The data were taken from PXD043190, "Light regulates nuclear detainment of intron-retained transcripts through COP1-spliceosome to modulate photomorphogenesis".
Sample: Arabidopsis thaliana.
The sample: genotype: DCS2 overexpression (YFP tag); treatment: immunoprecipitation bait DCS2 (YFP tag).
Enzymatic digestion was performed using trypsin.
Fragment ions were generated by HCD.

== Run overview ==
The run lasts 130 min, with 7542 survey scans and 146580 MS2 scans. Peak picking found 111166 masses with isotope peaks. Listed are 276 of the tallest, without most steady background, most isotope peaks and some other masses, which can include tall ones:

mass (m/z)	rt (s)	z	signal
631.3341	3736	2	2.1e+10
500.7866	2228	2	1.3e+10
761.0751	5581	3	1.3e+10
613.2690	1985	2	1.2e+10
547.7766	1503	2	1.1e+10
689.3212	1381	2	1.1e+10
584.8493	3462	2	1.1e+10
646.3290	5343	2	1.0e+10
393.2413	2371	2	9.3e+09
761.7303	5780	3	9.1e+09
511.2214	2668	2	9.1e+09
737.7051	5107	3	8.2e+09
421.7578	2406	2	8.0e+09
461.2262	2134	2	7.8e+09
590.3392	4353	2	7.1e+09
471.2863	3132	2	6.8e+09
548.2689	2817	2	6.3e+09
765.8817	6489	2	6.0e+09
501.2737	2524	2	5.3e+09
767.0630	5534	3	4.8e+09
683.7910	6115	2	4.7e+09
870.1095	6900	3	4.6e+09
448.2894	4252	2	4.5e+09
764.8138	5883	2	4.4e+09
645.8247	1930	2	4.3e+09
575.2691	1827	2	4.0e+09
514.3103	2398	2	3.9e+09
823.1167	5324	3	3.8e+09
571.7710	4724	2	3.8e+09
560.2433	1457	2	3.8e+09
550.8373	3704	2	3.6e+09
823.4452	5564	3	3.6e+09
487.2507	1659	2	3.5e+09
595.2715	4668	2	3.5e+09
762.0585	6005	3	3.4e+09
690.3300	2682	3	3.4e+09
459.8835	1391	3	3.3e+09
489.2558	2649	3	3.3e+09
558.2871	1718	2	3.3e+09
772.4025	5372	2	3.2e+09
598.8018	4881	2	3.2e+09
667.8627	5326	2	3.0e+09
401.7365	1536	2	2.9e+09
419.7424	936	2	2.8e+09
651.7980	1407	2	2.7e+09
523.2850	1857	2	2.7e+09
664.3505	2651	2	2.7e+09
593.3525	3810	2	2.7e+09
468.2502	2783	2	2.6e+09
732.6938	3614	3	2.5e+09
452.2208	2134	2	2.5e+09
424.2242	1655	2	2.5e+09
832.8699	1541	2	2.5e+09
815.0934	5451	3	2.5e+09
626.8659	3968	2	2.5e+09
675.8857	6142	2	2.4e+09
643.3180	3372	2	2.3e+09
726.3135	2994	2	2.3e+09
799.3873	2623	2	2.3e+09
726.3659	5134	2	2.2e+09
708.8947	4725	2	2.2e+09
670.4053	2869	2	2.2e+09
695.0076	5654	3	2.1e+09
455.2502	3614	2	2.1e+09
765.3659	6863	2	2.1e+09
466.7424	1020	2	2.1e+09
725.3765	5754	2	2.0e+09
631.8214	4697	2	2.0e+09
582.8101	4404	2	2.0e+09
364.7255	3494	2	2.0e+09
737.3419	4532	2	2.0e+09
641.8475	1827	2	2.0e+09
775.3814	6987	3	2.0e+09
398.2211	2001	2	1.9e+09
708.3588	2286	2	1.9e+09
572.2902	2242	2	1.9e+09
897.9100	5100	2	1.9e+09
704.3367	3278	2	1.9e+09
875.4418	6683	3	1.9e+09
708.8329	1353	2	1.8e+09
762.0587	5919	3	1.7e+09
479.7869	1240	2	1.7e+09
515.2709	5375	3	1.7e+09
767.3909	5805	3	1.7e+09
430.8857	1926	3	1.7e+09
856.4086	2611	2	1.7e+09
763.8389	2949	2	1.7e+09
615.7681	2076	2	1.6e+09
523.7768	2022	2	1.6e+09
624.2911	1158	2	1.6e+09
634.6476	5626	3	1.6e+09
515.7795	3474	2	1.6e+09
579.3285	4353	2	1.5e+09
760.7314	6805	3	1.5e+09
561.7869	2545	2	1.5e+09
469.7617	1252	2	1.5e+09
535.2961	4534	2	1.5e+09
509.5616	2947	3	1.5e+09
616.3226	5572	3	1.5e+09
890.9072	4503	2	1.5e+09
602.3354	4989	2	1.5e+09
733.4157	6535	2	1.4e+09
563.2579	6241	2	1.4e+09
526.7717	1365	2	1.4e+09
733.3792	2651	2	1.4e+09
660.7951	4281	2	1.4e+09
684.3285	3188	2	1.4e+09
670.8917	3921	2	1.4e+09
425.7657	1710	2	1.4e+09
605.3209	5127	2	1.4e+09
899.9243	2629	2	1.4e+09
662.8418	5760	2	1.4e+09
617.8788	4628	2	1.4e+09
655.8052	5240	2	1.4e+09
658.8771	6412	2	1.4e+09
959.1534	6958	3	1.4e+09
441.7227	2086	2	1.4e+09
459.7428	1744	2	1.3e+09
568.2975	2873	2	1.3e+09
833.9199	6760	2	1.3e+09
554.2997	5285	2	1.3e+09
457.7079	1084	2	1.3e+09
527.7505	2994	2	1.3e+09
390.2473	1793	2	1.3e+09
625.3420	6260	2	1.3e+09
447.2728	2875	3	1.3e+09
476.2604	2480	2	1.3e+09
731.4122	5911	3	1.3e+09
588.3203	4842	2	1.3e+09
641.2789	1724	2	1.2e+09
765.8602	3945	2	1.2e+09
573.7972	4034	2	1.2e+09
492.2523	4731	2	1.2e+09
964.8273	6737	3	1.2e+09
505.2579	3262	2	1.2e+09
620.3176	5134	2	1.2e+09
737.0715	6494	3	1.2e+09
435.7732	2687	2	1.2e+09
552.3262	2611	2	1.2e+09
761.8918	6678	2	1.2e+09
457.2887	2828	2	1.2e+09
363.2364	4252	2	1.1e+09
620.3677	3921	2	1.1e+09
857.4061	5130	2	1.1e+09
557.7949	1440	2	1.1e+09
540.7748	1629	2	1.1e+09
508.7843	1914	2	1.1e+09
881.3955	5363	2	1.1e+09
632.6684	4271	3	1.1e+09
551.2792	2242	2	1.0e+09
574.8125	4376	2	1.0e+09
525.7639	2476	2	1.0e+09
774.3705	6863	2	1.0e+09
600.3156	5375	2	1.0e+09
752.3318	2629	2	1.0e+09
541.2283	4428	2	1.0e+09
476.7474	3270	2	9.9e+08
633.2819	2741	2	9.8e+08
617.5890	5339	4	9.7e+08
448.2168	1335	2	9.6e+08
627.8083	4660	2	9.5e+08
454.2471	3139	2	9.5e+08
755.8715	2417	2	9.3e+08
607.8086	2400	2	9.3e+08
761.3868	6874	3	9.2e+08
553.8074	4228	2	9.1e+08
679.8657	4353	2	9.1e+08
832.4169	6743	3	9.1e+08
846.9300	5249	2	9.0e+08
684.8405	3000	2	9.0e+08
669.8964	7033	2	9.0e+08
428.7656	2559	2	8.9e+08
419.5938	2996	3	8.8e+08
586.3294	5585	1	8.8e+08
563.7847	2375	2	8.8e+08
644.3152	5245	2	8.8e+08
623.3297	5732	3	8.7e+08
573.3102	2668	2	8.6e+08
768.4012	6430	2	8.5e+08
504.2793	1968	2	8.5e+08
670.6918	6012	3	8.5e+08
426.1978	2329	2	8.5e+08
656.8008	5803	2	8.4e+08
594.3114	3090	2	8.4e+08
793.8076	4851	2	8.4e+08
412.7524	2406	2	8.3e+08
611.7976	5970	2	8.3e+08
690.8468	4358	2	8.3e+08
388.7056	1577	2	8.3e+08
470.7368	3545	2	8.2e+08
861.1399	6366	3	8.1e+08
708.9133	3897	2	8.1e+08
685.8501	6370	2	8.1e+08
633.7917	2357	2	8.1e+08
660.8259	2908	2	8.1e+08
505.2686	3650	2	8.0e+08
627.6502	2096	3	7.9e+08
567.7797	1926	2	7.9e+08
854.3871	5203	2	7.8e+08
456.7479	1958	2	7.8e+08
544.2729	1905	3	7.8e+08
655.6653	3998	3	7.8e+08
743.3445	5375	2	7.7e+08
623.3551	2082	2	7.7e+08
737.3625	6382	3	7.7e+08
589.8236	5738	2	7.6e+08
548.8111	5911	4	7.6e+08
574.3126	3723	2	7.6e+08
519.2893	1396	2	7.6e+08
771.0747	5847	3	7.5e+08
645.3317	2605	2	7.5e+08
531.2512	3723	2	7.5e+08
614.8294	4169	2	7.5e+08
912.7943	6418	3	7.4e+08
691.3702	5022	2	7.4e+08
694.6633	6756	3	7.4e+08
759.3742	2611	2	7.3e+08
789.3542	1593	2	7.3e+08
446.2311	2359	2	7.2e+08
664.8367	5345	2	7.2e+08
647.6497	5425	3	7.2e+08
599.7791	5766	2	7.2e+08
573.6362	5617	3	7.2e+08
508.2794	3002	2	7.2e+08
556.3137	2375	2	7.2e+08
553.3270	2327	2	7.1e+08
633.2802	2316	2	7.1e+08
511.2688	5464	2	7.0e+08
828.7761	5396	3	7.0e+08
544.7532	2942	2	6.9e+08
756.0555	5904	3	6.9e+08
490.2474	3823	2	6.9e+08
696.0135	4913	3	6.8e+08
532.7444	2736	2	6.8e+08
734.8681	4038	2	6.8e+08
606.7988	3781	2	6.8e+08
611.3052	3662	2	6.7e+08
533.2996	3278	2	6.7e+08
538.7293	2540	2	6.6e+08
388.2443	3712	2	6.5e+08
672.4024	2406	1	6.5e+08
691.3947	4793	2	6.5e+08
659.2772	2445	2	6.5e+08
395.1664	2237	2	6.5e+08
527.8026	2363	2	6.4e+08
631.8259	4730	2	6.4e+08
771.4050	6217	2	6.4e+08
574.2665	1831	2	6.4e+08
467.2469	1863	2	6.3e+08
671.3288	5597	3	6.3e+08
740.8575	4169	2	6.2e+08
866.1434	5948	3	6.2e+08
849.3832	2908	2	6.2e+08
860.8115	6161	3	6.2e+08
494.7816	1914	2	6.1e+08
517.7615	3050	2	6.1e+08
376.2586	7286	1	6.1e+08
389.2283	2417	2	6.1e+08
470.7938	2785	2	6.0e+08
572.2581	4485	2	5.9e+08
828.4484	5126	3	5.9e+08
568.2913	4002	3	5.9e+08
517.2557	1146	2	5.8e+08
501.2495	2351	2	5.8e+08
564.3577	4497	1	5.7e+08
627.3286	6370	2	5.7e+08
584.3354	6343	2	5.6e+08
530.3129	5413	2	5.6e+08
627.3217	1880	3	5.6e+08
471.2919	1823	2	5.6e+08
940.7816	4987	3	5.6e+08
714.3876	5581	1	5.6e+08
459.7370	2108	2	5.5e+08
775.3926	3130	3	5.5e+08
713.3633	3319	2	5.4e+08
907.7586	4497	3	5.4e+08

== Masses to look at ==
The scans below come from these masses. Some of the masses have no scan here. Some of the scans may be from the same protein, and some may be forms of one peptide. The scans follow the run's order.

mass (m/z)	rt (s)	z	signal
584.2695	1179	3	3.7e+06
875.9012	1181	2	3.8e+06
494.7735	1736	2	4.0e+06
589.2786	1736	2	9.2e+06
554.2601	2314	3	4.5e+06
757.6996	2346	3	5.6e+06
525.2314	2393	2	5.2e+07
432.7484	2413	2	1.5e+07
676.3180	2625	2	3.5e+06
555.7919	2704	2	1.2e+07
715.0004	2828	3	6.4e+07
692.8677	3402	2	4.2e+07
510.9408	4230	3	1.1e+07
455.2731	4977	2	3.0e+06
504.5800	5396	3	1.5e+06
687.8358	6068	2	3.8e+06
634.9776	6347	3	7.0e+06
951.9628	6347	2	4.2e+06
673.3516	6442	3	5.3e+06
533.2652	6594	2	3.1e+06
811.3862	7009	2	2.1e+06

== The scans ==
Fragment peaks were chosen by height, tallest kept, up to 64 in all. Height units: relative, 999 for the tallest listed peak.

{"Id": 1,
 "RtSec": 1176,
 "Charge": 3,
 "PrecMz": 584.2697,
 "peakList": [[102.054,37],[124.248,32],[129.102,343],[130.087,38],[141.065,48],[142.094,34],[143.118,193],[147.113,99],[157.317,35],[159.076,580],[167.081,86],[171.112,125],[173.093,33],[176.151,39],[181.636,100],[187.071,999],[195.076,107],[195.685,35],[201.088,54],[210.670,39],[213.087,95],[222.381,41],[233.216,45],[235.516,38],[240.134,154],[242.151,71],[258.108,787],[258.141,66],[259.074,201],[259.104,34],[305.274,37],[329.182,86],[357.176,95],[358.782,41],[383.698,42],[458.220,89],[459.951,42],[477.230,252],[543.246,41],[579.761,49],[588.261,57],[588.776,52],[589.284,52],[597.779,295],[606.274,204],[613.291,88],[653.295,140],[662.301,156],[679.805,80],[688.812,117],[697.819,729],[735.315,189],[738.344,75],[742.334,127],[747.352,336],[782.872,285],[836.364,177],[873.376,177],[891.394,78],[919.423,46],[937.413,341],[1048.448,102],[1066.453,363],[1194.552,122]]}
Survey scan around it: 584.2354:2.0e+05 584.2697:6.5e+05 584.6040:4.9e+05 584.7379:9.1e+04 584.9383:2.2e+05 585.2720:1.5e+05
Matched peaks:
y1 +K: 147.113
y5: 477.230
y6 +E: 606.274
y7 +E: 735.315
y8 +T: 836.364
y9 +T: 937.413
y10 +E: 1066.453
y11 +K: 1194.552
y11^2+: 597.779
y12^2+ +E: 662.301
y13^2+ +A: 697.819
y14^2+ +V: 747.352
y15^2+ +A: 782.872
b2 +DA: 187.071
b3 +A: 258.108
b4 +V: 357.176
b9^2+: 458.220
y1-H2O: 129.102
y1-NH3: 130.087
y6-H2O: 588.261
y10-H2O: 1048.448
y11-H2O^2+: 588.776
y12-H2O^2+: 653.295
y13-H2O^2+: 688.812
y14-H2O^2+: 738.344
a2: 159.076
a4: 329.182
internal-AV-CO: 143.118
internal-AV: 171.112
internal-AE-CO: 173.093
internal-AE: 201.088
internal-AAV: 242.151
Imm-E: 102.054
Top candidate: DAAVAEKETTEEGSGEK, probability 99%
From: Heat shock protein 90-5, chloroplastic (HSP90-5, Q9SIF2)

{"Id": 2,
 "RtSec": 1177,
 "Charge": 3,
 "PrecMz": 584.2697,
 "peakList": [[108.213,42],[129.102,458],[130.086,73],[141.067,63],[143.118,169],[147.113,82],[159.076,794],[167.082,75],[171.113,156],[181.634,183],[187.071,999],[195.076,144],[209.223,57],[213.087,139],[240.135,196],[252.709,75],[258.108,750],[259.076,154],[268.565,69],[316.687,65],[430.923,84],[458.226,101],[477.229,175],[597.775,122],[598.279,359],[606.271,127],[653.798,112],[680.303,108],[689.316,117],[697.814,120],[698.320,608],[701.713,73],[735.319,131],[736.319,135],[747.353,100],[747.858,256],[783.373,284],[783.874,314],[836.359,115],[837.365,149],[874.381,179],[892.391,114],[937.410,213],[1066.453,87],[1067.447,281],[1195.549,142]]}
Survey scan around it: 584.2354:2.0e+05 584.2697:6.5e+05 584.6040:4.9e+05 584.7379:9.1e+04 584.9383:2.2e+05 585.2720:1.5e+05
Same precursor as scan 1 and at about the same time. Recurring here: scan 1's y6, y7, y8, y9, y10, y11^2+, y13^2+ and y14^2+.
Matched peaks:
y1 +K: 147.113
y5: 477.229
y6 +E: 606.271
y7 +E: 735.319
y8 +T: 836.359
y9 +T: 937.410
y10 +E: 1066.453
y11^2+ +K: 597.775
y13^2+ +AE: 697.814
y14^2+ +V: 747.353
b2 +DA: 187.071
b3 +A: 258.108
b9^2+: 458.226
y1-H2O: 129.102
y1-NH3: 130.086
a2: 159.076
internal-AV-CO: 143.118
internal-AV: 171.113
Top candidate: DAAVAEKETTEEGSGEK, probability 99%
From: Heat shock protein 90-5, chloroplastic (HSP90-5, Q9SIF2)

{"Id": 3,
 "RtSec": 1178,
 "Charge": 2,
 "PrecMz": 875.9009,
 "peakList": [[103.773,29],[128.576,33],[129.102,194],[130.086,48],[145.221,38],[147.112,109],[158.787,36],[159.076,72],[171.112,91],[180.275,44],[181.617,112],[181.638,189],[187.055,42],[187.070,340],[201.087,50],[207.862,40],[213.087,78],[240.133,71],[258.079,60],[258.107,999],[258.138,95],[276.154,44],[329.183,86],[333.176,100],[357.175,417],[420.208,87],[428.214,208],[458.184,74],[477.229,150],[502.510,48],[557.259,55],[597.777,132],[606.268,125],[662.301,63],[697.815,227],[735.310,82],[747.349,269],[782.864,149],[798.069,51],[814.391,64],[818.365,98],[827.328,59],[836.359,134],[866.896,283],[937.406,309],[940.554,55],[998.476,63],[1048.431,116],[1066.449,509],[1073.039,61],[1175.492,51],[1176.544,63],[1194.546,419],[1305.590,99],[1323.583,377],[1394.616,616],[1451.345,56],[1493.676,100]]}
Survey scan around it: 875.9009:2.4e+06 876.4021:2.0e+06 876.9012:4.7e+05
Same neutral mass as scan 1, in a different charge state and at about the same time. Recurring here: that scan's y9, y10, y11, y11^2+, y12^2+, y13^2+, y14^2+ and y15^2+.
Matched peaks:
y1 +K: 147.112
y2 +E: 276.154
y3 +G: 333.176
y4 +S: 420.208
y5 +G: 477.229
y6 +E: 606.268
y7 +E: 735.310
y8 +T: 836.359
y9 +T: 937.406
y10 +E: 1066.449
y11 +K: 1194.546
y11^2+: 597.777
y12 +E: 1323.583
y12^2+: 662.301
y13 +A: 1394.616
y13^2+: 697.815
y14 +V: 1493.676
y14^2+: 747.349
y15^2+ +A: 782.864
b2 +DA: 187.070
b3 +A: 258.107
b4 +V: 357.175
b5 +A: 428.214
b6 +E: 557.259
b8 +KE: 814.391
y1-H2O: 129.102
y1-NH3: 130.086
y10-H2O: 1048.431
y11-H2O: 1176.544
y12-H2O: 1305.590
b10-H2O: 998.476
a2: 159.076
a4: 329.183
precursor-H2O^2+: 866.896
internal-AV: 171.112
internal-AE: 201.087
Top candidate: DAAVAEKETTEEGSGEK, probability 99%
From: Heat shock protein 90-5, chloroplastic (HSP90-5, Q9SIF2)

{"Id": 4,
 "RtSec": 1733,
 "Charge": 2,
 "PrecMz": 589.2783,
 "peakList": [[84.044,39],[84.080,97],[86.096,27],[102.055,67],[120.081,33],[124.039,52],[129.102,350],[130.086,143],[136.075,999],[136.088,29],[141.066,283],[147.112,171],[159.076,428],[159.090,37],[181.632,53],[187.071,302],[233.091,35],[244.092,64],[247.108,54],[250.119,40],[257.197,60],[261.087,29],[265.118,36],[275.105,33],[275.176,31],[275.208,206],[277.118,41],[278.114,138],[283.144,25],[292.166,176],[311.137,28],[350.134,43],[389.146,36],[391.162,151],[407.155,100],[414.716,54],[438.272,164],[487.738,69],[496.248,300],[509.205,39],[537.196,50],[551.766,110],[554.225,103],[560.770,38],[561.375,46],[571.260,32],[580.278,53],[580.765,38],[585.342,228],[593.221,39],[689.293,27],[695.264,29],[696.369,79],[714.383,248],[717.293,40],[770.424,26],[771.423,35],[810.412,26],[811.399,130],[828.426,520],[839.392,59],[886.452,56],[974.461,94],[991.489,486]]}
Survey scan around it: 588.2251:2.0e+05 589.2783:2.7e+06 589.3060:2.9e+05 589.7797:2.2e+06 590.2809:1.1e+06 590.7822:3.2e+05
Matched peaks:
y1 +K: 147.112
y2 +K: 275.208
y3 +Y: 438.272
y4 +F: 585.342
y5 +E: 714.383
y6 +N: 828.426
y6^2+: 414.716
y7 +Y: 991.489
y7^2+: 496.248
y8^2+ +E: 560.770
b2 +GE: 187.071
b3 +Y: 350.134
b5 +NE: 593.221
y1-H2O: 129.102
y1-NH3: 130.086
y2-H2O: 257.197
y5-H2O: 696.369
y6-H2O: 810.412
y6-NH3: 811.399
y7-NH3: 974.461
y7-NH3^2+: 487.738
y8-H2O^2+: 551.766
a2: 159.076
precursor-H2O^2+: 580.278
precursor-NH3^2+: 580.765
internal-NE: 244.092
internal-YN-CO: 250.119
internal-EF: 277.118
internal-YN: 278.114
internal-FY-CO: 283.144
internal-YK: 292.166
internal-FY: 311.137
internal-EYN-H2O: 389.146
internal-NEF: 391.162
internal-EYN: 407.155
internal-YNEF: 554.225
Imm-E-H2O: 84.044
Imm-K-NH3: 84.080
Imm-E: 102.055
Imm-F: 120.081
Imm-Y: 136.075
Top candidate: GEYNEFYKK, probability 99%
From: Heat shock protein 90-5, chloroplastic (HSP90-5, Q9SIF2)

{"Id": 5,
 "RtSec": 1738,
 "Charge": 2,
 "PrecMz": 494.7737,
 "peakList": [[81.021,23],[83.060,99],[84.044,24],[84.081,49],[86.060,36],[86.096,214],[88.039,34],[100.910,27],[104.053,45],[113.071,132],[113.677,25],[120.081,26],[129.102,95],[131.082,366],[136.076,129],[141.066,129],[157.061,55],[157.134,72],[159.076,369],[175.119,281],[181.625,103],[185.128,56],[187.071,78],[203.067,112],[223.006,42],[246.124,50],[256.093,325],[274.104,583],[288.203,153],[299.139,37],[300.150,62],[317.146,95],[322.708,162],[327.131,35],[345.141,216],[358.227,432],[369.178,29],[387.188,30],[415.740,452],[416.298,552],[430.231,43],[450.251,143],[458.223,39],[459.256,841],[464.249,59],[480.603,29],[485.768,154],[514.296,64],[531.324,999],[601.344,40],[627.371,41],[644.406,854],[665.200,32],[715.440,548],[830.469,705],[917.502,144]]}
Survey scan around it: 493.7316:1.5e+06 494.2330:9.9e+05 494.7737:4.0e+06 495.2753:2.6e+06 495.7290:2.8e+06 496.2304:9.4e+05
Matched peaks:
y1 +R: 175.119
y2 +L: 288.203
y3 +K: 416.298
y4 +D: 531.324
y5 +L: 644.406
y5^2+: 322.708
y6 +A: 715.440
y6^2+: 358.227
y7 +D: 830.469
y7^2+: 415.740
y8 +S: 917.502
y8^2+: 459.256
b2 +AS: 159.076
b3 +D: 274.104
b4 +A: 345.141
b5 +L: 458.223
y4-NH3: 514.296
y8-H2O^2+: 450.251
b2-H2O: 141.066
b3-H2O: 256.093
b4-H2O: 327.131
a2: 131.082
a4: 317.146
a5: 430.231
precursor-H2O^2+: 485.768
internal-AL-CO: 157.134
internal-AL: 185.128
internal-DA: 187.071
internal-SD: 203.067
internal-SDAL: 387.188
Imm-K-NH3: 84.081
Imm-L/I: 86.096
Imm-D: 88.039
Top candidate: ASDALDKLR, probability 50%; or ASDALDKIR, probability 50%
From: Heat shock protein 90-5, chloroplastic (HSP90-5, Q9SIF2) (or a close relative)

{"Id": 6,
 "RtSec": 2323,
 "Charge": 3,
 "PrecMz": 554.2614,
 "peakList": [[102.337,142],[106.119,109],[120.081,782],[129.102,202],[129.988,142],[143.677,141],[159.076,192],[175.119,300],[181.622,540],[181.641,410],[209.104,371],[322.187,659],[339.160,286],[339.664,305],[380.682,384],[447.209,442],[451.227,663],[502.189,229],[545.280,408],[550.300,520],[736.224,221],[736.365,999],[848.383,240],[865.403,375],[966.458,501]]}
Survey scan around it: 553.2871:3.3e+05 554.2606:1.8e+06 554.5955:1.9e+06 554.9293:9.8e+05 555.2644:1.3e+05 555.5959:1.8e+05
Matched peaks:
y1 +R: 175.119
y2 +F: 322.187
y3 +E: 451.227
y4 +V: 550.300
y6 +GE: 736.365
y7 +E: 865.403
y8 +T: 966.458
b2 +AH: 209.104
b4 +TH: 447.209
y7-NH3: 848.383
b6-H2O^2+: 339.160
Imm-F: 120.081
Top candidate: AHTHFTTEGEVEFR, probability 99%
From: Heat shock protein 90-5, chloroplastic (HSP90-5, Q9SIF2)

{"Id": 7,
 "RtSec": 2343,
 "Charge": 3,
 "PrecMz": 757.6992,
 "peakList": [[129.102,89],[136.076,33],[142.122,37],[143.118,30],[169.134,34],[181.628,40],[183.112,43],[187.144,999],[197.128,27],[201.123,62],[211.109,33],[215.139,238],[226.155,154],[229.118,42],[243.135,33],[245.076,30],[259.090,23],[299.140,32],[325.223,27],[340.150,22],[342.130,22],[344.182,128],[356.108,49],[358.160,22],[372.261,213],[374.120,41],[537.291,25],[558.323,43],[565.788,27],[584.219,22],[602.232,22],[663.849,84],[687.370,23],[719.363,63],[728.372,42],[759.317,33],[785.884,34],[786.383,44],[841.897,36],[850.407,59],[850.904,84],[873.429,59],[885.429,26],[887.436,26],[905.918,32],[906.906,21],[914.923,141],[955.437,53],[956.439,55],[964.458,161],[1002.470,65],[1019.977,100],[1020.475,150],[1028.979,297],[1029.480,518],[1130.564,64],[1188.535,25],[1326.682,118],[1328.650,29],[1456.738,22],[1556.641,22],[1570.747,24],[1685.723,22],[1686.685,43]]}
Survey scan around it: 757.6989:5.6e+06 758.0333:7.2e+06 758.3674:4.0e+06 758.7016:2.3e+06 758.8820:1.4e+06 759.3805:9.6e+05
Matched peaks:
y3 +PKK: 372.261
y5 +GE: 558.323
y6 +E: 687.370
y8 +GE: 873.429
y9 +E: 1002.470
y10 +K: 1130.564
y10^2+: 565.788
y12 +PV: 1326.682
y12^2+: 663.849
y13^2+ +E: 728.372
y14 +D: 1570.747
y14^2+: 785.884
y15^2+ +E: 850.407
y16^2+ +E: 914.923
y17^2+ +V: 964.458
y18^2+ +E: 1028.979
b2 +TI: 215.139
b3 +E: 344.182
y1-H2O: 129.102
y13-H2O^2+: 719.363
y15-NH3^2+: 841.897
y16-H2O^2+: 905.918
y18-H2O^2+: 1019.977
y18-NH3^2+: 1020.475
b2-H2O: 197.128
a2: 187.144
internal-EV-CO: 201.123
internal-EV-H2O: 211.109
internal-PK: 226.155
internal-EV: 229.118
internal-IE: 243.135
internal-ED: 245.076
internal-EE: 259.090
internal-PVK: 325.223
internal-EVE-H2O: 340.150
internal-DEP: 342.130
internal-EED-H2O: 356.108
internal-EVE: 358.160
internal-EED: 374.120
y14^2+ isotope: 786.383
y15^2+ isotope: 850.904
y18^2+ isotope: 1029.480
Top candidate: TIEVEEDEPVKEGEEGEPKK, probability 99%
From: Heat shock protein 90-5, chloroplastic (HSP90-5, Q9SIF2)

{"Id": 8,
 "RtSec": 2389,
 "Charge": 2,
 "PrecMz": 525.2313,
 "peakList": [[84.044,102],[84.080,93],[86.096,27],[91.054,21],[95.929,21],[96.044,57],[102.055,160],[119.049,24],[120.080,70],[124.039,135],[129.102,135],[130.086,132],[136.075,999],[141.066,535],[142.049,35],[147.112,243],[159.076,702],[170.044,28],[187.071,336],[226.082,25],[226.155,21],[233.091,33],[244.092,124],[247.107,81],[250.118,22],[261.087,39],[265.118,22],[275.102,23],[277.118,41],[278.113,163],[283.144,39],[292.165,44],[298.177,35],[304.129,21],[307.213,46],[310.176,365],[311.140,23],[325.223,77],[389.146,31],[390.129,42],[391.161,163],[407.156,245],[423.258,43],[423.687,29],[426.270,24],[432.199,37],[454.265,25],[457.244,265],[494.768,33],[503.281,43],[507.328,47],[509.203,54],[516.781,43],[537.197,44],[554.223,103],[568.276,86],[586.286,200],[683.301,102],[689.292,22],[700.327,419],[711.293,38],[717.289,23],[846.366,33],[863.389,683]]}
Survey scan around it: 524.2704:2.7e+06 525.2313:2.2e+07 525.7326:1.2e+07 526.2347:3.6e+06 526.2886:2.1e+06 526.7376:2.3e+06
Relative to scan 4, this peptide measures about 128.09 Da lighter. The peaks in common include that scan's b2 and y1. Moved by the same mass: that scan's y3 to 310.176 (y2 here), y4 to 457.244 (y3 here), y5 to 586.286 (y4 here), y6 to 700.327 (y5 here), y7 to 863.389 (y6 here).
Matched peaks:
y1 +K: 147.112
y2 +Y: 310.176
y3 +F: 457.244
y4 +E: 586.286
y5 +N: 700.327
y6 +Y: 863.389
y6^2+: 432.199
b2 +GE: 187.071
y1-H2O: 129.102
y1-NH3: 130.086
y2-H2O: 292.165
y4-H2O: 568.276
y5-NH3: 683.301
y6-NH3: 846.366
y6-NH3^2+: 423.687
a2: 159.076
internal-NE-H2O: 226.082
internal-NE: 244.092
internal-YN-CO: 250.118
internal-EF: 277.118
internal-YN: 278.113
internal-FY-CO: 283.144
internal-FY: 311.140
internal-EYN-H2O: 389.146
internal-NEF: 391.161
internal-EYN: 407.156
internal-YNEF: 554.223
Imm-E-H2O: 84.044
Imm-K-NH3: 84.080
Imm-E: 102.055
Imm-F: 120.080
Imm-Y: 136.075
Top candidate: GEYNEFYK, probability 99%
From: Heat shock protein 90-5, chloroplastic (HSP90-5, Q9SIF2)

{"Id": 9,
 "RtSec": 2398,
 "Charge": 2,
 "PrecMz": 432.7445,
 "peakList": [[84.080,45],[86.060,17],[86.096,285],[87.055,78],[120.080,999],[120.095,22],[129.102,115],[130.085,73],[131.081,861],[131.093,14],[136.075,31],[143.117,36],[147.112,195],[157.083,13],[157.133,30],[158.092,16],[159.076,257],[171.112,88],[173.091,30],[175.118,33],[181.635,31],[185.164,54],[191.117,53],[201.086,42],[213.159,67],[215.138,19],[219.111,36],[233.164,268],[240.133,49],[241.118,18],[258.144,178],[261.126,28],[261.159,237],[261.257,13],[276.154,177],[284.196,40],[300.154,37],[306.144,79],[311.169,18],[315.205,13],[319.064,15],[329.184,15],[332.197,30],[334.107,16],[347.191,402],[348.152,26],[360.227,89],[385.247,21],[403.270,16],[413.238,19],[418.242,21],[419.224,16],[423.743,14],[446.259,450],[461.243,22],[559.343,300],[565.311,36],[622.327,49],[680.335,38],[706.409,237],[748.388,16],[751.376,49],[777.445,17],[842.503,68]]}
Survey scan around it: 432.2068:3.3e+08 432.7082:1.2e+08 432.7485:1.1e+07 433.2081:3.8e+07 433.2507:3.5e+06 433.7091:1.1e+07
Matched peaks:
y1 +K: 147.112
y2 +E: 276.154
y3 +A: 347.191
y4 +V: 446.259
y5 +L: 559.343
y6 +F: 706.409
y7 +A: 777.445
b2 +SA: 159.076
b3 +F: 306.144
b4 +L: 419.224
y1-H2O: 129.102
y1-NH3: 130.085
y2-H2O: 258.144
y3-H2O: 329.184
a2: 131.081
internal-VA-CO: 143.117
internal-VA: 171.112
internal-AE-CO: 173.091
internal-LV-CO: 185.164
internal-AF-CO: 191.117
internal-AE: 201.086
internal-LV: 213.159
internal-AF: 219.111
internal-FL-CO: 233.164
internal-FL: 261.159
internal-LVA: 284.196
internal-VAE: 300.154
internal-AFL: 332.197
internal-FLV: 360.227
internal-LVAE: 413.238
Imm-K-NH3: 84.080
Imm-L/I: 86.096
Imm-F: 120.080
Top candidate: SAFLVAEK, probability 99%
From: Heat shock protein 90-5, chloroplastic (HSP90-5, Q9SIF2)

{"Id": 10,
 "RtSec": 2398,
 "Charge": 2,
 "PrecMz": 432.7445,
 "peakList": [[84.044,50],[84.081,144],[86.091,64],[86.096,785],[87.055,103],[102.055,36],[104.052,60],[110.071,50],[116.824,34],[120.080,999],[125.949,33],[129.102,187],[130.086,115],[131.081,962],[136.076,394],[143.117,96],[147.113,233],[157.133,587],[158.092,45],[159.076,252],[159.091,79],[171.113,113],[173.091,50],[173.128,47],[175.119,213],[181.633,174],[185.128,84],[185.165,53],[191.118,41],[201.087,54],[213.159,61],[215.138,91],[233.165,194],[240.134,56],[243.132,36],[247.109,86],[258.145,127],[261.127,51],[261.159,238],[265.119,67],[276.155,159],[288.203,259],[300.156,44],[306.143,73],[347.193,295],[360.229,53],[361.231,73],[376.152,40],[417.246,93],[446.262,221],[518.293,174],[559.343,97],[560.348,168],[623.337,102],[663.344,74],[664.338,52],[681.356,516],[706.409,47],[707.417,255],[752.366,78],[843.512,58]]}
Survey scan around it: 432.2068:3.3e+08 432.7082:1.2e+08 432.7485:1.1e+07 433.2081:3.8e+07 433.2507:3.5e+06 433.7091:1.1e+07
Same precursor as scan 9 and at about the same time. Shared peaks include that scan's b2, b3, y1, y2, y3, y4, y5 and y6.
Matched peaks:
y1 +K: 147.113
y2 +E: 276.155
y3 +A: 347.193
y4 +V: 446.262
y5 +L: 559.343
y6 +F: 706.409
b2 +SA: 159.076
b3 +F: 306.143
b5 +LV: 518.293
y1-H2O: 129.102
y1-NH3: 130.086
y2-H2O: 258.145
a2: 131.081
internal-VA-CO: 143.117
internal-VA: 171.113
internal-AE-CO: 173.091
internal-LV-CO: 185.165
internal-AE: 201.087
internal-LV: 213.159
internal-FL-CO: 233.165
internal-FL: 261.159
internal-VAE: 300.156
internal-FLV: 360.229
Imm-E-H2O: 84.044
Imm-K-NH3: 84.081
Imm-L/I: 86.096
Imm-E: 102.055
Imm-F: 120.080
Top candidate: SAFLVAEK, probability 99%
From: Heat shock protein 90-5, chloroplastic (HSP90-5, Q9SIF2)

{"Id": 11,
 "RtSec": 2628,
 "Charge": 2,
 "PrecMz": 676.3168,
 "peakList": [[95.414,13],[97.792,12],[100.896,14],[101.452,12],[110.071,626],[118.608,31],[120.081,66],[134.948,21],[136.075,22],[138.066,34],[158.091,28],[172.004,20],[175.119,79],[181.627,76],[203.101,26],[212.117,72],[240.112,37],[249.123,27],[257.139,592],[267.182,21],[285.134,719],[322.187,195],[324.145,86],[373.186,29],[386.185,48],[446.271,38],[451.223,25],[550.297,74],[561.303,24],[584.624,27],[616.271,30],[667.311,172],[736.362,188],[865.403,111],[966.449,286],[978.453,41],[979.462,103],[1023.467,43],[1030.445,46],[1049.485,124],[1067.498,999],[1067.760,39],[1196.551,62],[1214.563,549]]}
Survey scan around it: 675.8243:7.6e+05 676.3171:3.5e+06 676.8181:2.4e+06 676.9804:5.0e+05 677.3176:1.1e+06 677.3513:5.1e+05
Compared with scan 6, this peptide measures about 309.14 Da lighter. Shared peaks include that scan's y1, y2, y4, y6, y7 and y8.
Matched peaks:
y1 +R: 175.119
y2 +F: 322.187
y4 +VE: 550.297
y6 +GE: 736.362
y7 +E: 865.403
y8 +T: 966.449
y9 +T: 1067.498
y10 +F: 1214.563
b2 +HF: 285.134
b3 +T: 386.185
b5 +TE: 616.271
b9: 1030.445
y1-NH3: 158.091
y9-H2O: 1049.485
y10-H2O: 1196.551
a2: 257.139
precursor-H2O^2+: 667.311
internal-TT: 203.101
internal-FT: 249.123
Imm-H: 110.071
Imm-F: 120.081
Top candidate: HFTTEGEVEFR, probability 99%
From: Heat shock protein 90-5, chloroplastic (HSP90-5, Q9SIF2) (or a close relative)

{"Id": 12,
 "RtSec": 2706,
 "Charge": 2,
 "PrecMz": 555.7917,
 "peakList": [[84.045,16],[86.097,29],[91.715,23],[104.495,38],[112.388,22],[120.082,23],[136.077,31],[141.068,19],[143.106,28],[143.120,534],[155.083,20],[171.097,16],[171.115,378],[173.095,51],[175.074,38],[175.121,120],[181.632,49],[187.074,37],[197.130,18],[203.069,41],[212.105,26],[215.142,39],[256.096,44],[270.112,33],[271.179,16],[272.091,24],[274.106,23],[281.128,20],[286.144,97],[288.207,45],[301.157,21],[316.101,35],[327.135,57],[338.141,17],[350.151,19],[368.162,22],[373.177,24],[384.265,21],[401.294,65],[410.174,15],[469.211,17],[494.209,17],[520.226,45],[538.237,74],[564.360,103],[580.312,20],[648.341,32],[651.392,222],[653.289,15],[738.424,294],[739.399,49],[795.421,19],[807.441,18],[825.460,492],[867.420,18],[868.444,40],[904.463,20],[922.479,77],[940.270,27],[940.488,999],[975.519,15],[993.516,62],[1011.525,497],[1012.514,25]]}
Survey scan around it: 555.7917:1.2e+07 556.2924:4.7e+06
Matched peaks:
y1 +R: 175.121
y2 +I: 288.207
y3 +L: 401.294
y4 +Y: 564.360
y5 +S: 651.392
y6 +S: 738.424
y7 +S: 825.460
y8 +D: 940.488
y9 +A: 1011.525
b2 +VA: 171.115
b3 +D: 286.144
b4 +S: 373.177
y2-NH3: 271.179
y3-NH3: 384.265
y7-H2O: 807.441
y8-H2O: 922.479
y9-H2O: 993.516
a2: 143.120
internal-SS: 175.074
internal-AD: 187.074
internal-DS: 203.069
internal-ADS-H2O: 256.096
internal-ADS: 274.106
internal-SSY: 338.141
Imm-L/I: 86.097
Imm-Y: 136.077
Top candidate: VADSSSYLIR, probability 99%
From: Heat shock protein 90-5, chloroplastic (HSP90-5, Q9SIF2)

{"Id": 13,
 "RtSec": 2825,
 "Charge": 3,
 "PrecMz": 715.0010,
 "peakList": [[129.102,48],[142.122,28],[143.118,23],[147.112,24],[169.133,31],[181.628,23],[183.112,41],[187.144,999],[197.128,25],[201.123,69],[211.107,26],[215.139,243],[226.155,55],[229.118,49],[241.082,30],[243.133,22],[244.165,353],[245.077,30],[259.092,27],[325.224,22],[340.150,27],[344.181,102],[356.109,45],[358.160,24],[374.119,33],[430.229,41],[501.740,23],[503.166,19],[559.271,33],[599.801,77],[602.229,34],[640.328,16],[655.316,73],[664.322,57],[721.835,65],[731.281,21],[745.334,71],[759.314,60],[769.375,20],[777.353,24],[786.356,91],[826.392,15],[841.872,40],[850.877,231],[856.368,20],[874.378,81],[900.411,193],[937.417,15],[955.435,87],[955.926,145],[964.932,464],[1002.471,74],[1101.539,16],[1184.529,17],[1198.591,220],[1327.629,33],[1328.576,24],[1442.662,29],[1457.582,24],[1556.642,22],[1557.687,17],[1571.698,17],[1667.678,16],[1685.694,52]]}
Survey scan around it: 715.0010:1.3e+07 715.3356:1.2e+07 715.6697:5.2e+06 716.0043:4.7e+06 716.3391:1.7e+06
Relative to scan 7, this peptide measures about 128.09 Da lighter. Recurring here: scan 7's b2 and b3. Moved by the same mass: scan 7's y3 to 244.165 (y2 here), y5 to 430.229 (y4 here), y6 to 559.271 (y5 here), y8 to 745.334 (y7 here), y9 to 874.378 (y8 here).
Matched peaks:
y1 +K: 147.112
y2 +P: 244.165
y4 +GE: 430.229
y5 +E: 559.271
y7 +GE: 745.334
y8 +E: 874.378
y9 +K: 1002.471
y9^2+: 501.740
y10 +V: 1101.539
y11 +P: 1198.591
y11^2+: 599.801
y12 +E: 1327.629
y12^2+: 664.322
y13 +D: 1442.662
y13^2+: 721.835
y14 +E: 1571.698
y14^2+: 786.356
y15^2+ +E: 850.877
y16^2+ +V: 900.411
y17^2+ +E: 964.932
b2 +TI: 215.139
b3 +E: 344.181
y1-H2O: 129.102
y2-H2O: 226.155
y8-H2O: 856.368
y12-H2O^2+: 655.316
y14-H2O^2+: 777.353
y15-H2O^2+: 841.872
y17-H2O^2+: 955.926
b2-H2O: 197.128
a2: 187.144
internal-EV-CO: 201.123
internal-EV-H2O: 211.107
internal-EV: 229.118
internal-EE-H2O: 241.082
internal-IE: 243.133
internal-ED: 245.077
internal-EE: 259.092
internal-PVK: 325.224
internal-EVE-H2O: 340.150
internal-EED-H2O: 356.109
internal-EVE: 358.160
internal-EED: 374.119
internal-PVKEGE: 640.328
Top candidate: TIEVEEDEPVKEGEEGEPK, probability 99%
From: Heat shock protein 90-5, chloroplastic (HSP90-5, Q9SIF2)

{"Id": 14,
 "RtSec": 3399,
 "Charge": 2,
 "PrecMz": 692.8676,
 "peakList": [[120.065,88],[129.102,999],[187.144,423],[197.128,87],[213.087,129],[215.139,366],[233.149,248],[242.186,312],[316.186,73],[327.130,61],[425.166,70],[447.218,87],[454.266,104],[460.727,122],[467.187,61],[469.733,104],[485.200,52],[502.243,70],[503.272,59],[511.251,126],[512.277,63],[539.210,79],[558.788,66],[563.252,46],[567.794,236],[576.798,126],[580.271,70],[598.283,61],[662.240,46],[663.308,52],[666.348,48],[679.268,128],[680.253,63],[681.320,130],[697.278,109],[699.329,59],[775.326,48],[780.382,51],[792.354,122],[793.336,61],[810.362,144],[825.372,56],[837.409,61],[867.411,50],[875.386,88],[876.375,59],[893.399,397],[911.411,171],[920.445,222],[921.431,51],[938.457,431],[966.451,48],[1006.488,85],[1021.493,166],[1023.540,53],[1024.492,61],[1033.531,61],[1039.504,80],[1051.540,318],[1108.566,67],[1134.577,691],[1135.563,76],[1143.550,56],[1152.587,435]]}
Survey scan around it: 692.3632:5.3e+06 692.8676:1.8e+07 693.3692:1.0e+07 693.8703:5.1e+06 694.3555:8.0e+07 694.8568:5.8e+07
Matched peaks:
y1 +T: 120.065
y2 +I: 233.149
y11: 1143.550
b2 +IK: 242.186
b4 +PD: 454.266
b6 +PD: 666.348
b7 +N: 780.382
b8 +G: 837.409
b9 +T: 938.457
b9^2+: 469.733
b10 +I: 1051.540
b11 +T: 1152.587
b11^2+: 576.798
y2-H2O: 215.139
y3-H2O: 316.186
b9-H2O: 920.445
b9-NH3: 921.431
b9-H2O^2+: 460.727
b10-H2O: 1033.531
b11-H2O: 1134.577
b11-NH3: 1135.563
b11-H2O^2+: 567.794
a10: 1023.540
internal-PD: 213.087
internal-PDN: 327.130
internal-PDPD: 425.166
internal-PDNGT: 485.200
internal-PDPDN: 539.210
internal-PDNGTI: 598.283
Top candidate: IKPDPDNGTITIT, probability 98%
From: Heat shock protein 90-5, chloroplastic (HSP90-5, Q9SIF2)

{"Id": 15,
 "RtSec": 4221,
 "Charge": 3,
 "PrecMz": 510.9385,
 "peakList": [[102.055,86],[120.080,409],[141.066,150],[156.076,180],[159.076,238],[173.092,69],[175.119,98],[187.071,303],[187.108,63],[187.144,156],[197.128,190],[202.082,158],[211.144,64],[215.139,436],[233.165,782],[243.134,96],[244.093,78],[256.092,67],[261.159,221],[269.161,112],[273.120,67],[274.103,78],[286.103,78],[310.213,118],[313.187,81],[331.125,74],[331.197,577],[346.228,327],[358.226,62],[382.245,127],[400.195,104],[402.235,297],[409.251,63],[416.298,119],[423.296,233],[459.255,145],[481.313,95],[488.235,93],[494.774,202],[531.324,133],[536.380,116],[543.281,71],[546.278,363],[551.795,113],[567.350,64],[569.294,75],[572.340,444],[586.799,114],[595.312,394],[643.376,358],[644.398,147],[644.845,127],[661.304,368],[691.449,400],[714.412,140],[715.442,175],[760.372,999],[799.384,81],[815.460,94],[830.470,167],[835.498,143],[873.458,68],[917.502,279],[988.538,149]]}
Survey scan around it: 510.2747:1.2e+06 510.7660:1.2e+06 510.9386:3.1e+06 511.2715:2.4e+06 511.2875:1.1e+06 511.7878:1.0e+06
Matched peaks:
y1 +R: 175.119
y3 +KL: 416.298
y4 +D: 531.324
y6 +AL: 715.442
y6^2+: 358.226
y7 +D: 830.470
y8 +S: 917.502
y8^2+: 459.255
y9 +A: 988.538
y9^2+: 494.774
y10^2+ +N: 551.795
y11^2+ +S: 595.312
y12^2+ +V: 644.845
b2 +EL: 243.134
b5 +VSN: 543.281
y11-NH3^2+: 586.799
a1: 102.055
a2: 215.139
internal-ASD-H2O: 256.092
internal-SNA: 273.120
internal-ASD: 274.103
Top candidate: ELVSNASDALDKLR, probability 90%
From: Heat shock protein 90-5, chloroplastic (HSP90-5, Q9SIF2)
Probably co-isolated: ITASDVETAAGIAPSK, 3+, precursor 510.94. Ions: y3 331.197, y4 402.235, b5 488.235, y6 572.340, y7 643.376, y8 714.412, y9 815.460

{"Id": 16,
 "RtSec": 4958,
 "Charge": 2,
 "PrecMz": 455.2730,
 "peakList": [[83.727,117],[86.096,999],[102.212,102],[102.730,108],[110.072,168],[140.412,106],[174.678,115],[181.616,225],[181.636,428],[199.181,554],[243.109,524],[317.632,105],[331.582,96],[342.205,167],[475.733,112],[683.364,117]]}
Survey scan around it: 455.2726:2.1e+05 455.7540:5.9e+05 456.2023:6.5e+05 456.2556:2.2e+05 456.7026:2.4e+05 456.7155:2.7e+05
Matched peaks:
y2 +HS: 243.109
y6: 683.364
b3 +LLD: 342.205
a2: 199.181
Imm-L/I: 86.096
Imm-H: 110.072
Top candidate: LLDLIVHS, probability 40%
From: Heat shock protein 90-5, chloroplastic (HSP90-5, Q9SIF2), if the peptide is right

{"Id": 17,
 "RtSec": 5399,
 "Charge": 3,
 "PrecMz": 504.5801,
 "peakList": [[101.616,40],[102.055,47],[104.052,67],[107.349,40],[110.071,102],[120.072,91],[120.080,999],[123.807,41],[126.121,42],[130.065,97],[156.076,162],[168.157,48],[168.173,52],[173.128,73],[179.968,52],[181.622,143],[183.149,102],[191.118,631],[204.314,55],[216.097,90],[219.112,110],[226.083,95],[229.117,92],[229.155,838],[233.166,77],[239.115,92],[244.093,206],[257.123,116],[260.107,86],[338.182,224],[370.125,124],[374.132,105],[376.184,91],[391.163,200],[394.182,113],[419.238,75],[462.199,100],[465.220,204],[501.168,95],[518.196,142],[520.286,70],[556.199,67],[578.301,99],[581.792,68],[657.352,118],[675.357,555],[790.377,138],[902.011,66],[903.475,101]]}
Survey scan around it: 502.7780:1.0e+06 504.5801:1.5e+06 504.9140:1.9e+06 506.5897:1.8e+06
Matched peaks:
y1 +H: 156.076
y2 +T: 257.123
y3 +H: 394.182
y4 +A: 465.220
y5 +L: 578.301
y6 +P: 675.357
y6^2+: 338.182
y7 +D: 790.377
y8 +L: 903.475
b2 +AF: 219.112
b4 +NE: 462.199
y2-H2O: 239.115
y6-H2O: 657.352
a2: 191.118
internal-NE-CO: 216.097
internal-NE-H2O: 226.083
internal-LD: 229.117
internal-NE: 244.093
internal-FLD: 376.184
internal-FNE: 391.163
internal-PLAH: 419.238
internal-PLAHT: 520.286
Imm-E: 102.055
Imm-H: 110.071
Imm-F: 120.080
Top candidate: AFNEFLDPLAHTH, probability 99%
From: Heat shock protein 90-5, chloroplastic (HSP90-5, Q9SIF2)

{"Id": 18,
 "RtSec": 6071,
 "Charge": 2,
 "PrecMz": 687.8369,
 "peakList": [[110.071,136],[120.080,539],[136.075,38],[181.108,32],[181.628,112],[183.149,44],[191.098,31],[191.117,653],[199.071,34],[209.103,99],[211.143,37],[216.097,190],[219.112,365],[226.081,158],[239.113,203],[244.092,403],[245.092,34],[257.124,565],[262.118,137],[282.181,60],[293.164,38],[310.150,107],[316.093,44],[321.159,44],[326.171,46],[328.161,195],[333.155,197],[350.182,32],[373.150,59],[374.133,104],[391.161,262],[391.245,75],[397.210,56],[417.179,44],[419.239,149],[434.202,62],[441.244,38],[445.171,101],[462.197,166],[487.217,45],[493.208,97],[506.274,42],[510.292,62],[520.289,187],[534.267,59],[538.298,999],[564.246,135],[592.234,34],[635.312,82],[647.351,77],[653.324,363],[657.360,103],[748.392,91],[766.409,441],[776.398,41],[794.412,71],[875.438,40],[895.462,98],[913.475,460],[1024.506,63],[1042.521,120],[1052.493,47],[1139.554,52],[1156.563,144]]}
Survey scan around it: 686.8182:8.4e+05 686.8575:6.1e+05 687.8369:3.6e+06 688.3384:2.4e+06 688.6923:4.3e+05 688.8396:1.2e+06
Against scan 17, the neutral mass is about 137.06 Da lighter. Shared peaks include scan 17's b2 and b4. Shifted by that mass: that scan's y3 to 257.124 (y2 here), y4 to 328.161 (y3 here), y5 to 441.244 (y4 here), y6 to 538.298 (y5 here), y7 to 653.324 (y6 here).
Matched peaks:
y2 +HT: 257.124
y3 +A: 328.161
y4 +L: 441.244
y5 +P: 538.298
y6 +D: 653.324
y7 +L: 766.409
y8 +F: 913.475
y9 +E: 1042.521
y10 +N: 1156.563
b2 +AF: 219.112
b3 +N: 333.155
b4 +E: 462.197
y2-H2O: 239.113
y3-H2O: 310.150
y5-H2O: 520.289
y6-H2O: 635.312
y7-H2O: 748.392
y8-H2O: 895.462
y9-H2O: 1024.506
b4-NH3: 445.171
b5-NH3: 592.234
a2: 191.117
a4: 434.202
internal-AH-CO: 181.108
internal-PL-CO: 183.149
internal-AH: 209.103
internal-PL: 211.143
internal-NE-CO: 216.097
internal-NE-H2O: 226.081
internal-NE: 244.092
internal-FN: 262.118
internal-PLA: 282.181
internal-LDP: 326.171
internal-FNE-H2O: 373.150
internal-FNE: 391.161
internal-DPLA: 397.210
internal-PLAH: 419.239
Imm-H: 110.071
Imm-F: 120.080
Top candidate: AFNEFLDPLAHT, probability 99%
From: Heat shock protein 90-5, chloroplastic (HSP90-5, Q9SIF2)

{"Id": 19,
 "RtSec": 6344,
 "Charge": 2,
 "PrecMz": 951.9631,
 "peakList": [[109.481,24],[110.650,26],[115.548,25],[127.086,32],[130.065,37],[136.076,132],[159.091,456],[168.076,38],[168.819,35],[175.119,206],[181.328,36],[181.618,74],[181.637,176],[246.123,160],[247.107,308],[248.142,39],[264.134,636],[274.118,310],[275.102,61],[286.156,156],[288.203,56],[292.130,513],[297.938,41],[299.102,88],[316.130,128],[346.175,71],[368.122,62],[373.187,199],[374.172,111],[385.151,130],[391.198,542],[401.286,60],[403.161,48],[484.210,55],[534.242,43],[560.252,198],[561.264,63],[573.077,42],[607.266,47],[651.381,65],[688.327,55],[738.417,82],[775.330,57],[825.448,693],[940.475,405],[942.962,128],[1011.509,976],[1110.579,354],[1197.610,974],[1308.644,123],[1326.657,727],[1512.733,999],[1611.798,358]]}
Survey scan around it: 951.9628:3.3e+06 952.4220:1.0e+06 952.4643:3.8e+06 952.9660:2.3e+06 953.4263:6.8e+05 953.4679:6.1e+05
Relative to scan 12, this peptide measures about 792.34 Da heavier. Recurring here: scan 12's y1, y2, y3, y5, y6, y7, y8 and y9.
Matched peaks:
y1 +R: 175.119
y2 +I: 288.203
y3 +L: 401.286
y5 +SY: 651.381
y6 +S: 738.417
y7 +S: 825.448
y8 +D: 940.475
y9 +A: 1011.509
y10 +V: 1110.579
y11 +S: 1197.610
y12 +E: 1326.657
y13 +W: 1512.733
y14 +V: 1611.798
b2 +QY: 292.130
b3 +V: 391.198
y12-H2O: 1308.644
b2-H2O: 274.118
b2-NH3: 275.102
b3-H2O: 373.187
b3-NH3: 374.172
b4-NH3: 560.252
a2: 264.134
precursor-H2O^2+: 942.962
internal-VW: 286.156
internal-WE: 316.130
internal-WES-H2O: 385.151
internal-WES: 403.161
Imm-Y: 136.076
Imm-W: 159.091
Top candidate: QYVWESVADSSSYLIR, probability 99%
From: Heat shock protein 90-5, chloroplastic (HSP90-5, Q9SIF2)

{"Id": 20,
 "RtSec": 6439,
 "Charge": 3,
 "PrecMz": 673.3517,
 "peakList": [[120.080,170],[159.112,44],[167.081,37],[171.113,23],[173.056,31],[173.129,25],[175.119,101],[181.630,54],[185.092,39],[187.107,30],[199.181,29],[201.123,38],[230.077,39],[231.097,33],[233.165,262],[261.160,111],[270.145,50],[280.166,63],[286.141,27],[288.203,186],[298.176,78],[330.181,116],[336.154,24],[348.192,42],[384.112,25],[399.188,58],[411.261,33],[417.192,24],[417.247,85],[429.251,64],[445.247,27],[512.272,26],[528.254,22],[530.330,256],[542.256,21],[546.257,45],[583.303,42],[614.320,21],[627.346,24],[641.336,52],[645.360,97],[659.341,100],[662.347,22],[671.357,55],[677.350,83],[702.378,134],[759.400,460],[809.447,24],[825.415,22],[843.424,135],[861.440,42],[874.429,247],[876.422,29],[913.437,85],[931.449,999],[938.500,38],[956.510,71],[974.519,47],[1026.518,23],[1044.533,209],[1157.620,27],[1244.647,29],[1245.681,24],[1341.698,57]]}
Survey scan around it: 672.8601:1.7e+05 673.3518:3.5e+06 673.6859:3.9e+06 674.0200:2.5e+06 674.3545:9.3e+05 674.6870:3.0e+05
Matched peaks:
y1 +R: 175.119
y2 +I: 288.203
y3 +E: 417.247
y4 +L: 530.330
y5 +D: 645.360
y6 +G: 702.378
y7 +G: 759.400
y8 +D: 874.429
y9 +G: 931.449
y10 +L: 1044.533
y11 +L: 1157.620
y12 +S: 1244.647
y13 +P: 1341.698
y13^2+: 671.357
b2 +FL: 261.160
b3 +S: 348.192
b6 +VTE: 677.350
b8 +PS: 861.440
b9 +L: 974.519
y5-H2O: 627.346
y9-H2O: 913.437
y10-H2O: 1026.518
y12-NH3^2+: 614.320
y13-H2O^2+: 662.347
b3-H2O: 330.181
b4-H2O: 429.251
b6-H2O: 659.341
b8-H2O: 843.424
b9-H2O: 956.510
a2: 233.165
internal-SV-CO: 159.112
internal-PS-H2O: 167.081
internal-LG: 171.113
internal-GD: 173.056
internal-LS-CO: 173.129
internal-PS: 185.092
internal-SV: 187.107
internal-LS: 201.123
internal-GDG: 230.077
internal-TE: 231.097
internal-PSL-H2O: 280.166
internal-LGD: 286.141
internal-PSL: 298.176
internal-PSLL: 411.261
Imm-F: 120.080
Top candidate: FLSVTEPSLLGDGGDLEIR, probability 99%
From: Heat shock protein 90-5, chloroplastic (HSP90-5, Q9SIF2)

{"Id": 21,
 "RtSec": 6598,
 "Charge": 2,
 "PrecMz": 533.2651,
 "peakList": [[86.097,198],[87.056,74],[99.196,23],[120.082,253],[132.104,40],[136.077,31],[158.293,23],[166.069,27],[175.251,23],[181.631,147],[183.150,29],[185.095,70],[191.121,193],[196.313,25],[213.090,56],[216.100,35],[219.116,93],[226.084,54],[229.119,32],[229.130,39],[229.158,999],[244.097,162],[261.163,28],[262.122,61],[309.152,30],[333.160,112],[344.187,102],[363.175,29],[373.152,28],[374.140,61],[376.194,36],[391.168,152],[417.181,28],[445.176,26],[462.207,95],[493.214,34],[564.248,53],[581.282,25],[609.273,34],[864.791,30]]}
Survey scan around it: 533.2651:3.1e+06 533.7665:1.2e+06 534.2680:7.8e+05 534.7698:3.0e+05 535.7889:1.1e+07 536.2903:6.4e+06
Compared with scan 18, the neutral mass is about 309.14 Da lighter. The peaks in common include scan 18's b2, b3 and b4. Shifted by that mass: that scan's y4 to 132.104 (y1 here), y5 to 229.158 (y2 here), y6 to 344.187 (y3 here).
Matched peaks:
y1 +L: 132.104
y2 +P: 229.158
y3 +D: 344.187
b2 +AF: 219.116
b3 +N: 333.160
b4 +E: 462.207
b5 +F: 609.273
b4-NH3: 445.176
a2: 191.121
a5: 581.282
internal-DP-CO: 185.095
internal-DP: 213.090
internal-NE-CO: 216.100
internal-NE-H2O: 226.084
internal-NE: 244.097
internal-FL: 261.163
internal-FN: 262.122
internal-FLD: 376.194
internal-FNE: 391.168
Imm-L/I: 86.097
Imm-N: 87.056
Imm-F: 120.082
Top candidate: AFNEFLDPL, probability 99%
From: Heat shock protein 90-5, chloroplastic (HSP90-5, Q9SIF2)

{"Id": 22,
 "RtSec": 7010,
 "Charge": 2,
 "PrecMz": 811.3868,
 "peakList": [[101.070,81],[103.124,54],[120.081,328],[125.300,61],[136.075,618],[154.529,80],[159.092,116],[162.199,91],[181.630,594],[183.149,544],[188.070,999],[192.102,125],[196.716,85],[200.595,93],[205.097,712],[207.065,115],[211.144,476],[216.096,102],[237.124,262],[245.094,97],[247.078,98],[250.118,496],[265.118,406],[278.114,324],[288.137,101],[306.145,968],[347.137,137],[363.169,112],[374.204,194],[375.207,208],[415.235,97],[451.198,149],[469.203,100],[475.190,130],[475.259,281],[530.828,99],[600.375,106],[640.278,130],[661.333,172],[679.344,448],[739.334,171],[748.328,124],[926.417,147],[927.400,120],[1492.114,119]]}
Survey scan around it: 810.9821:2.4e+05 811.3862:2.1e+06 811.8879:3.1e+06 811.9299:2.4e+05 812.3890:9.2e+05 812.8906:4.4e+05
Matched peaks:
y1 +W: 205.097
y2 +T: 306.145
y3 +Y: 469.203
y5 +PI: 679.344
b2 +NY: 278.114
b5 +SQF: 640.278
b6 +V: 739.334
y2-H2O: 288.137
y3-H2O: 451.198
y5-H2O: 661.333
b3-H2O: 347.137
b4-H2O: 475.190
b8-NH3: 926.417
a2: 250.118
internal-PI-CO: 183.149
internal-PI: 211.144
internal-SQ: 216.096
internal-YT-CO: 237.124
internal-YT: 265.118
internal-SQF: 363.169
internal-PIY: 374.204
internal-GFPI: 415.235
Imm-Q: 101.070
Imm-F: 120.081
Imm-Y: 136.075
Imm-W: 159.092
Top candidate: NYSQFVGFPIYTW, probability 99%
From: Heat shock protein 90-5, chloroplastic (HSP90-5, Q9SIF2)

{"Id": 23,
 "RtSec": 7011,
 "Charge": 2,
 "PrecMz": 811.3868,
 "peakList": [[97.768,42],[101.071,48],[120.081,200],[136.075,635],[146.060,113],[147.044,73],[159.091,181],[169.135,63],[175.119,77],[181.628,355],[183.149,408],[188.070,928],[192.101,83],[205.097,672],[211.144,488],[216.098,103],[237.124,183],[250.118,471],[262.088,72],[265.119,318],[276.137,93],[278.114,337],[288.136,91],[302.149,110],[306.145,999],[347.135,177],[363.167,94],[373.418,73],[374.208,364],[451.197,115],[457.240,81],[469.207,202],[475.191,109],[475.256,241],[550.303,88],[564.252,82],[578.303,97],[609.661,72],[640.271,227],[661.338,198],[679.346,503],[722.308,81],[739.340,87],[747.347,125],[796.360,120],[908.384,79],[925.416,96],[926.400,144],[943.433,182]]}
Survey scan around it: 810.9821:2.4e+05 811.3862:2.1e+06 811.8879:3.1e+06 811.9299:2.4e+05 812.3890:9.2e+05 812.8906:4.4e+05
Same precursor as scan 22 and at about the same time. Recurring here: that scan's b2, b5, b6, y1, y2, y3 and y5.
Matched peaks:
y1 +W: 205.097
y2 +T: 306.145
y3 +Y: 469.207
y5 +PI: 679.346
b2 +NY: 278.114
b5 +SQF: 640.271
b6 +V: 739.340
b7 +G: 796.360
b8 +F: 943.433
y2-H2O: 288.136
y3-H2O: 451.197
y5-H2O: 661.338
b3-H2O: 347.135
b4-H2O: 475.191
b6-NH3: 722.308
b8-H2O: 925.416
b8-NH3: 926.400
a2: 250.118
internal-PI-CO: 183.149
internal-PI: 211.144
internal-SQ: 216.098
internal-YT-CO: 237.124
internal-YT: 265.119
internal-QF: 276.137
internal-GFP: 302.149
internal-SQF: 363.167
internal-PIY: 374.208
internal-PIYT: 475.256
Imm-Q: 101.071
Imm-F: 120.081
Imm-Y: 136.075
Imm-W: 159.091
Top candidate: NYSQFVGFPIYTW, probability 99%
From: Heat shock protein 90-5, chloroplastic (HSP90-5, Q9SIF2)

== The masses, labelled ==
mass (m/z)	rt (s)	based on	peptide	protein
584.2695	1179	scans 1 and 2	DAAVAEKETTEEGSGEK	HSP90-5
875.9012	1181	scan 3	DAAVAEKETTEEGSGEK	HSP90-5
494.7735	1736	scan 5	ASDALDKLR (I or L uncertain)	HSP90-5 (or a close relative)
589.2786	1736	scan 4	GEYNEFYKK	HSP90-5
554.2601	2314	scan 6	AHTHFTTEGEVEFR	HSP90-5
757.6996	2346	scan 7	TIEVEEDEPVKEGEEGEPKK	HSP90-5
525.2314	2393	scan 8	GEYNEFYK	HSP90-5
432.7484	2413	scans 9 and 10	SAFLVAEK	HSP90-5
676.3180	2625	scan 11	HFTTEGEVEFR	HSP90-5 (or a close relative)
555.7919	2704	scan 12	VADSSSYLIR	HSP90-5
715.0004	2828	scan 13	TIEVEEDEPVKEGEEGEPK	HSP90-5
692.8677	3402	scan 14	IKPDPDNGTITIT	HSP90-5
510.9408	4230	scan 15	ELVSNASDALDKLR	HSP90-5
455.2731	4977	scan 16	LLDLIVHS (only a guess)	HSP90-5, if the peptide is right
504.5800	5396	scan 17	AFNEFLDPLAHTH	HSP90-5
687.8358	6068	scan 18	AFNEFLDPLAHT	HSP90-5
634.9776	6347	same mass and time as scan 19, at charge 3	QYVWESVADSSSYLIR	HSP90-5
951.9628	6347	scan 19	QYVWESVADSSSYLIR	HSP90-5
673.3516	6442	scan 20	FLSVTEPSLLGDGGDLEIR	HSP90-5
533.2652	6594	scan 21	AFNEFLDPL	HSP90-5
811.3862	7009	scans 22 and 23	NYSQFVGFPIYTW	HSP90-5

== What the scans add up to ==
- Scans 1, 2, 3, 4, 5, 6, 7, 8, 9, 10, 11, 12, 13, 14, 15, 17, 18, 19, 20, 21, 22 and 23: 18 peptides of Heat shock protein 90-5, chloroplastic (HSP90-5, Q9SIF2). These scans cover residues 62-78, 106-151, 203-210, 223-238, 277-289, 295-314 and 346-377 of its 780 residues. 2 of the peptides could also come from a close relative. Scan 16 may belong here too.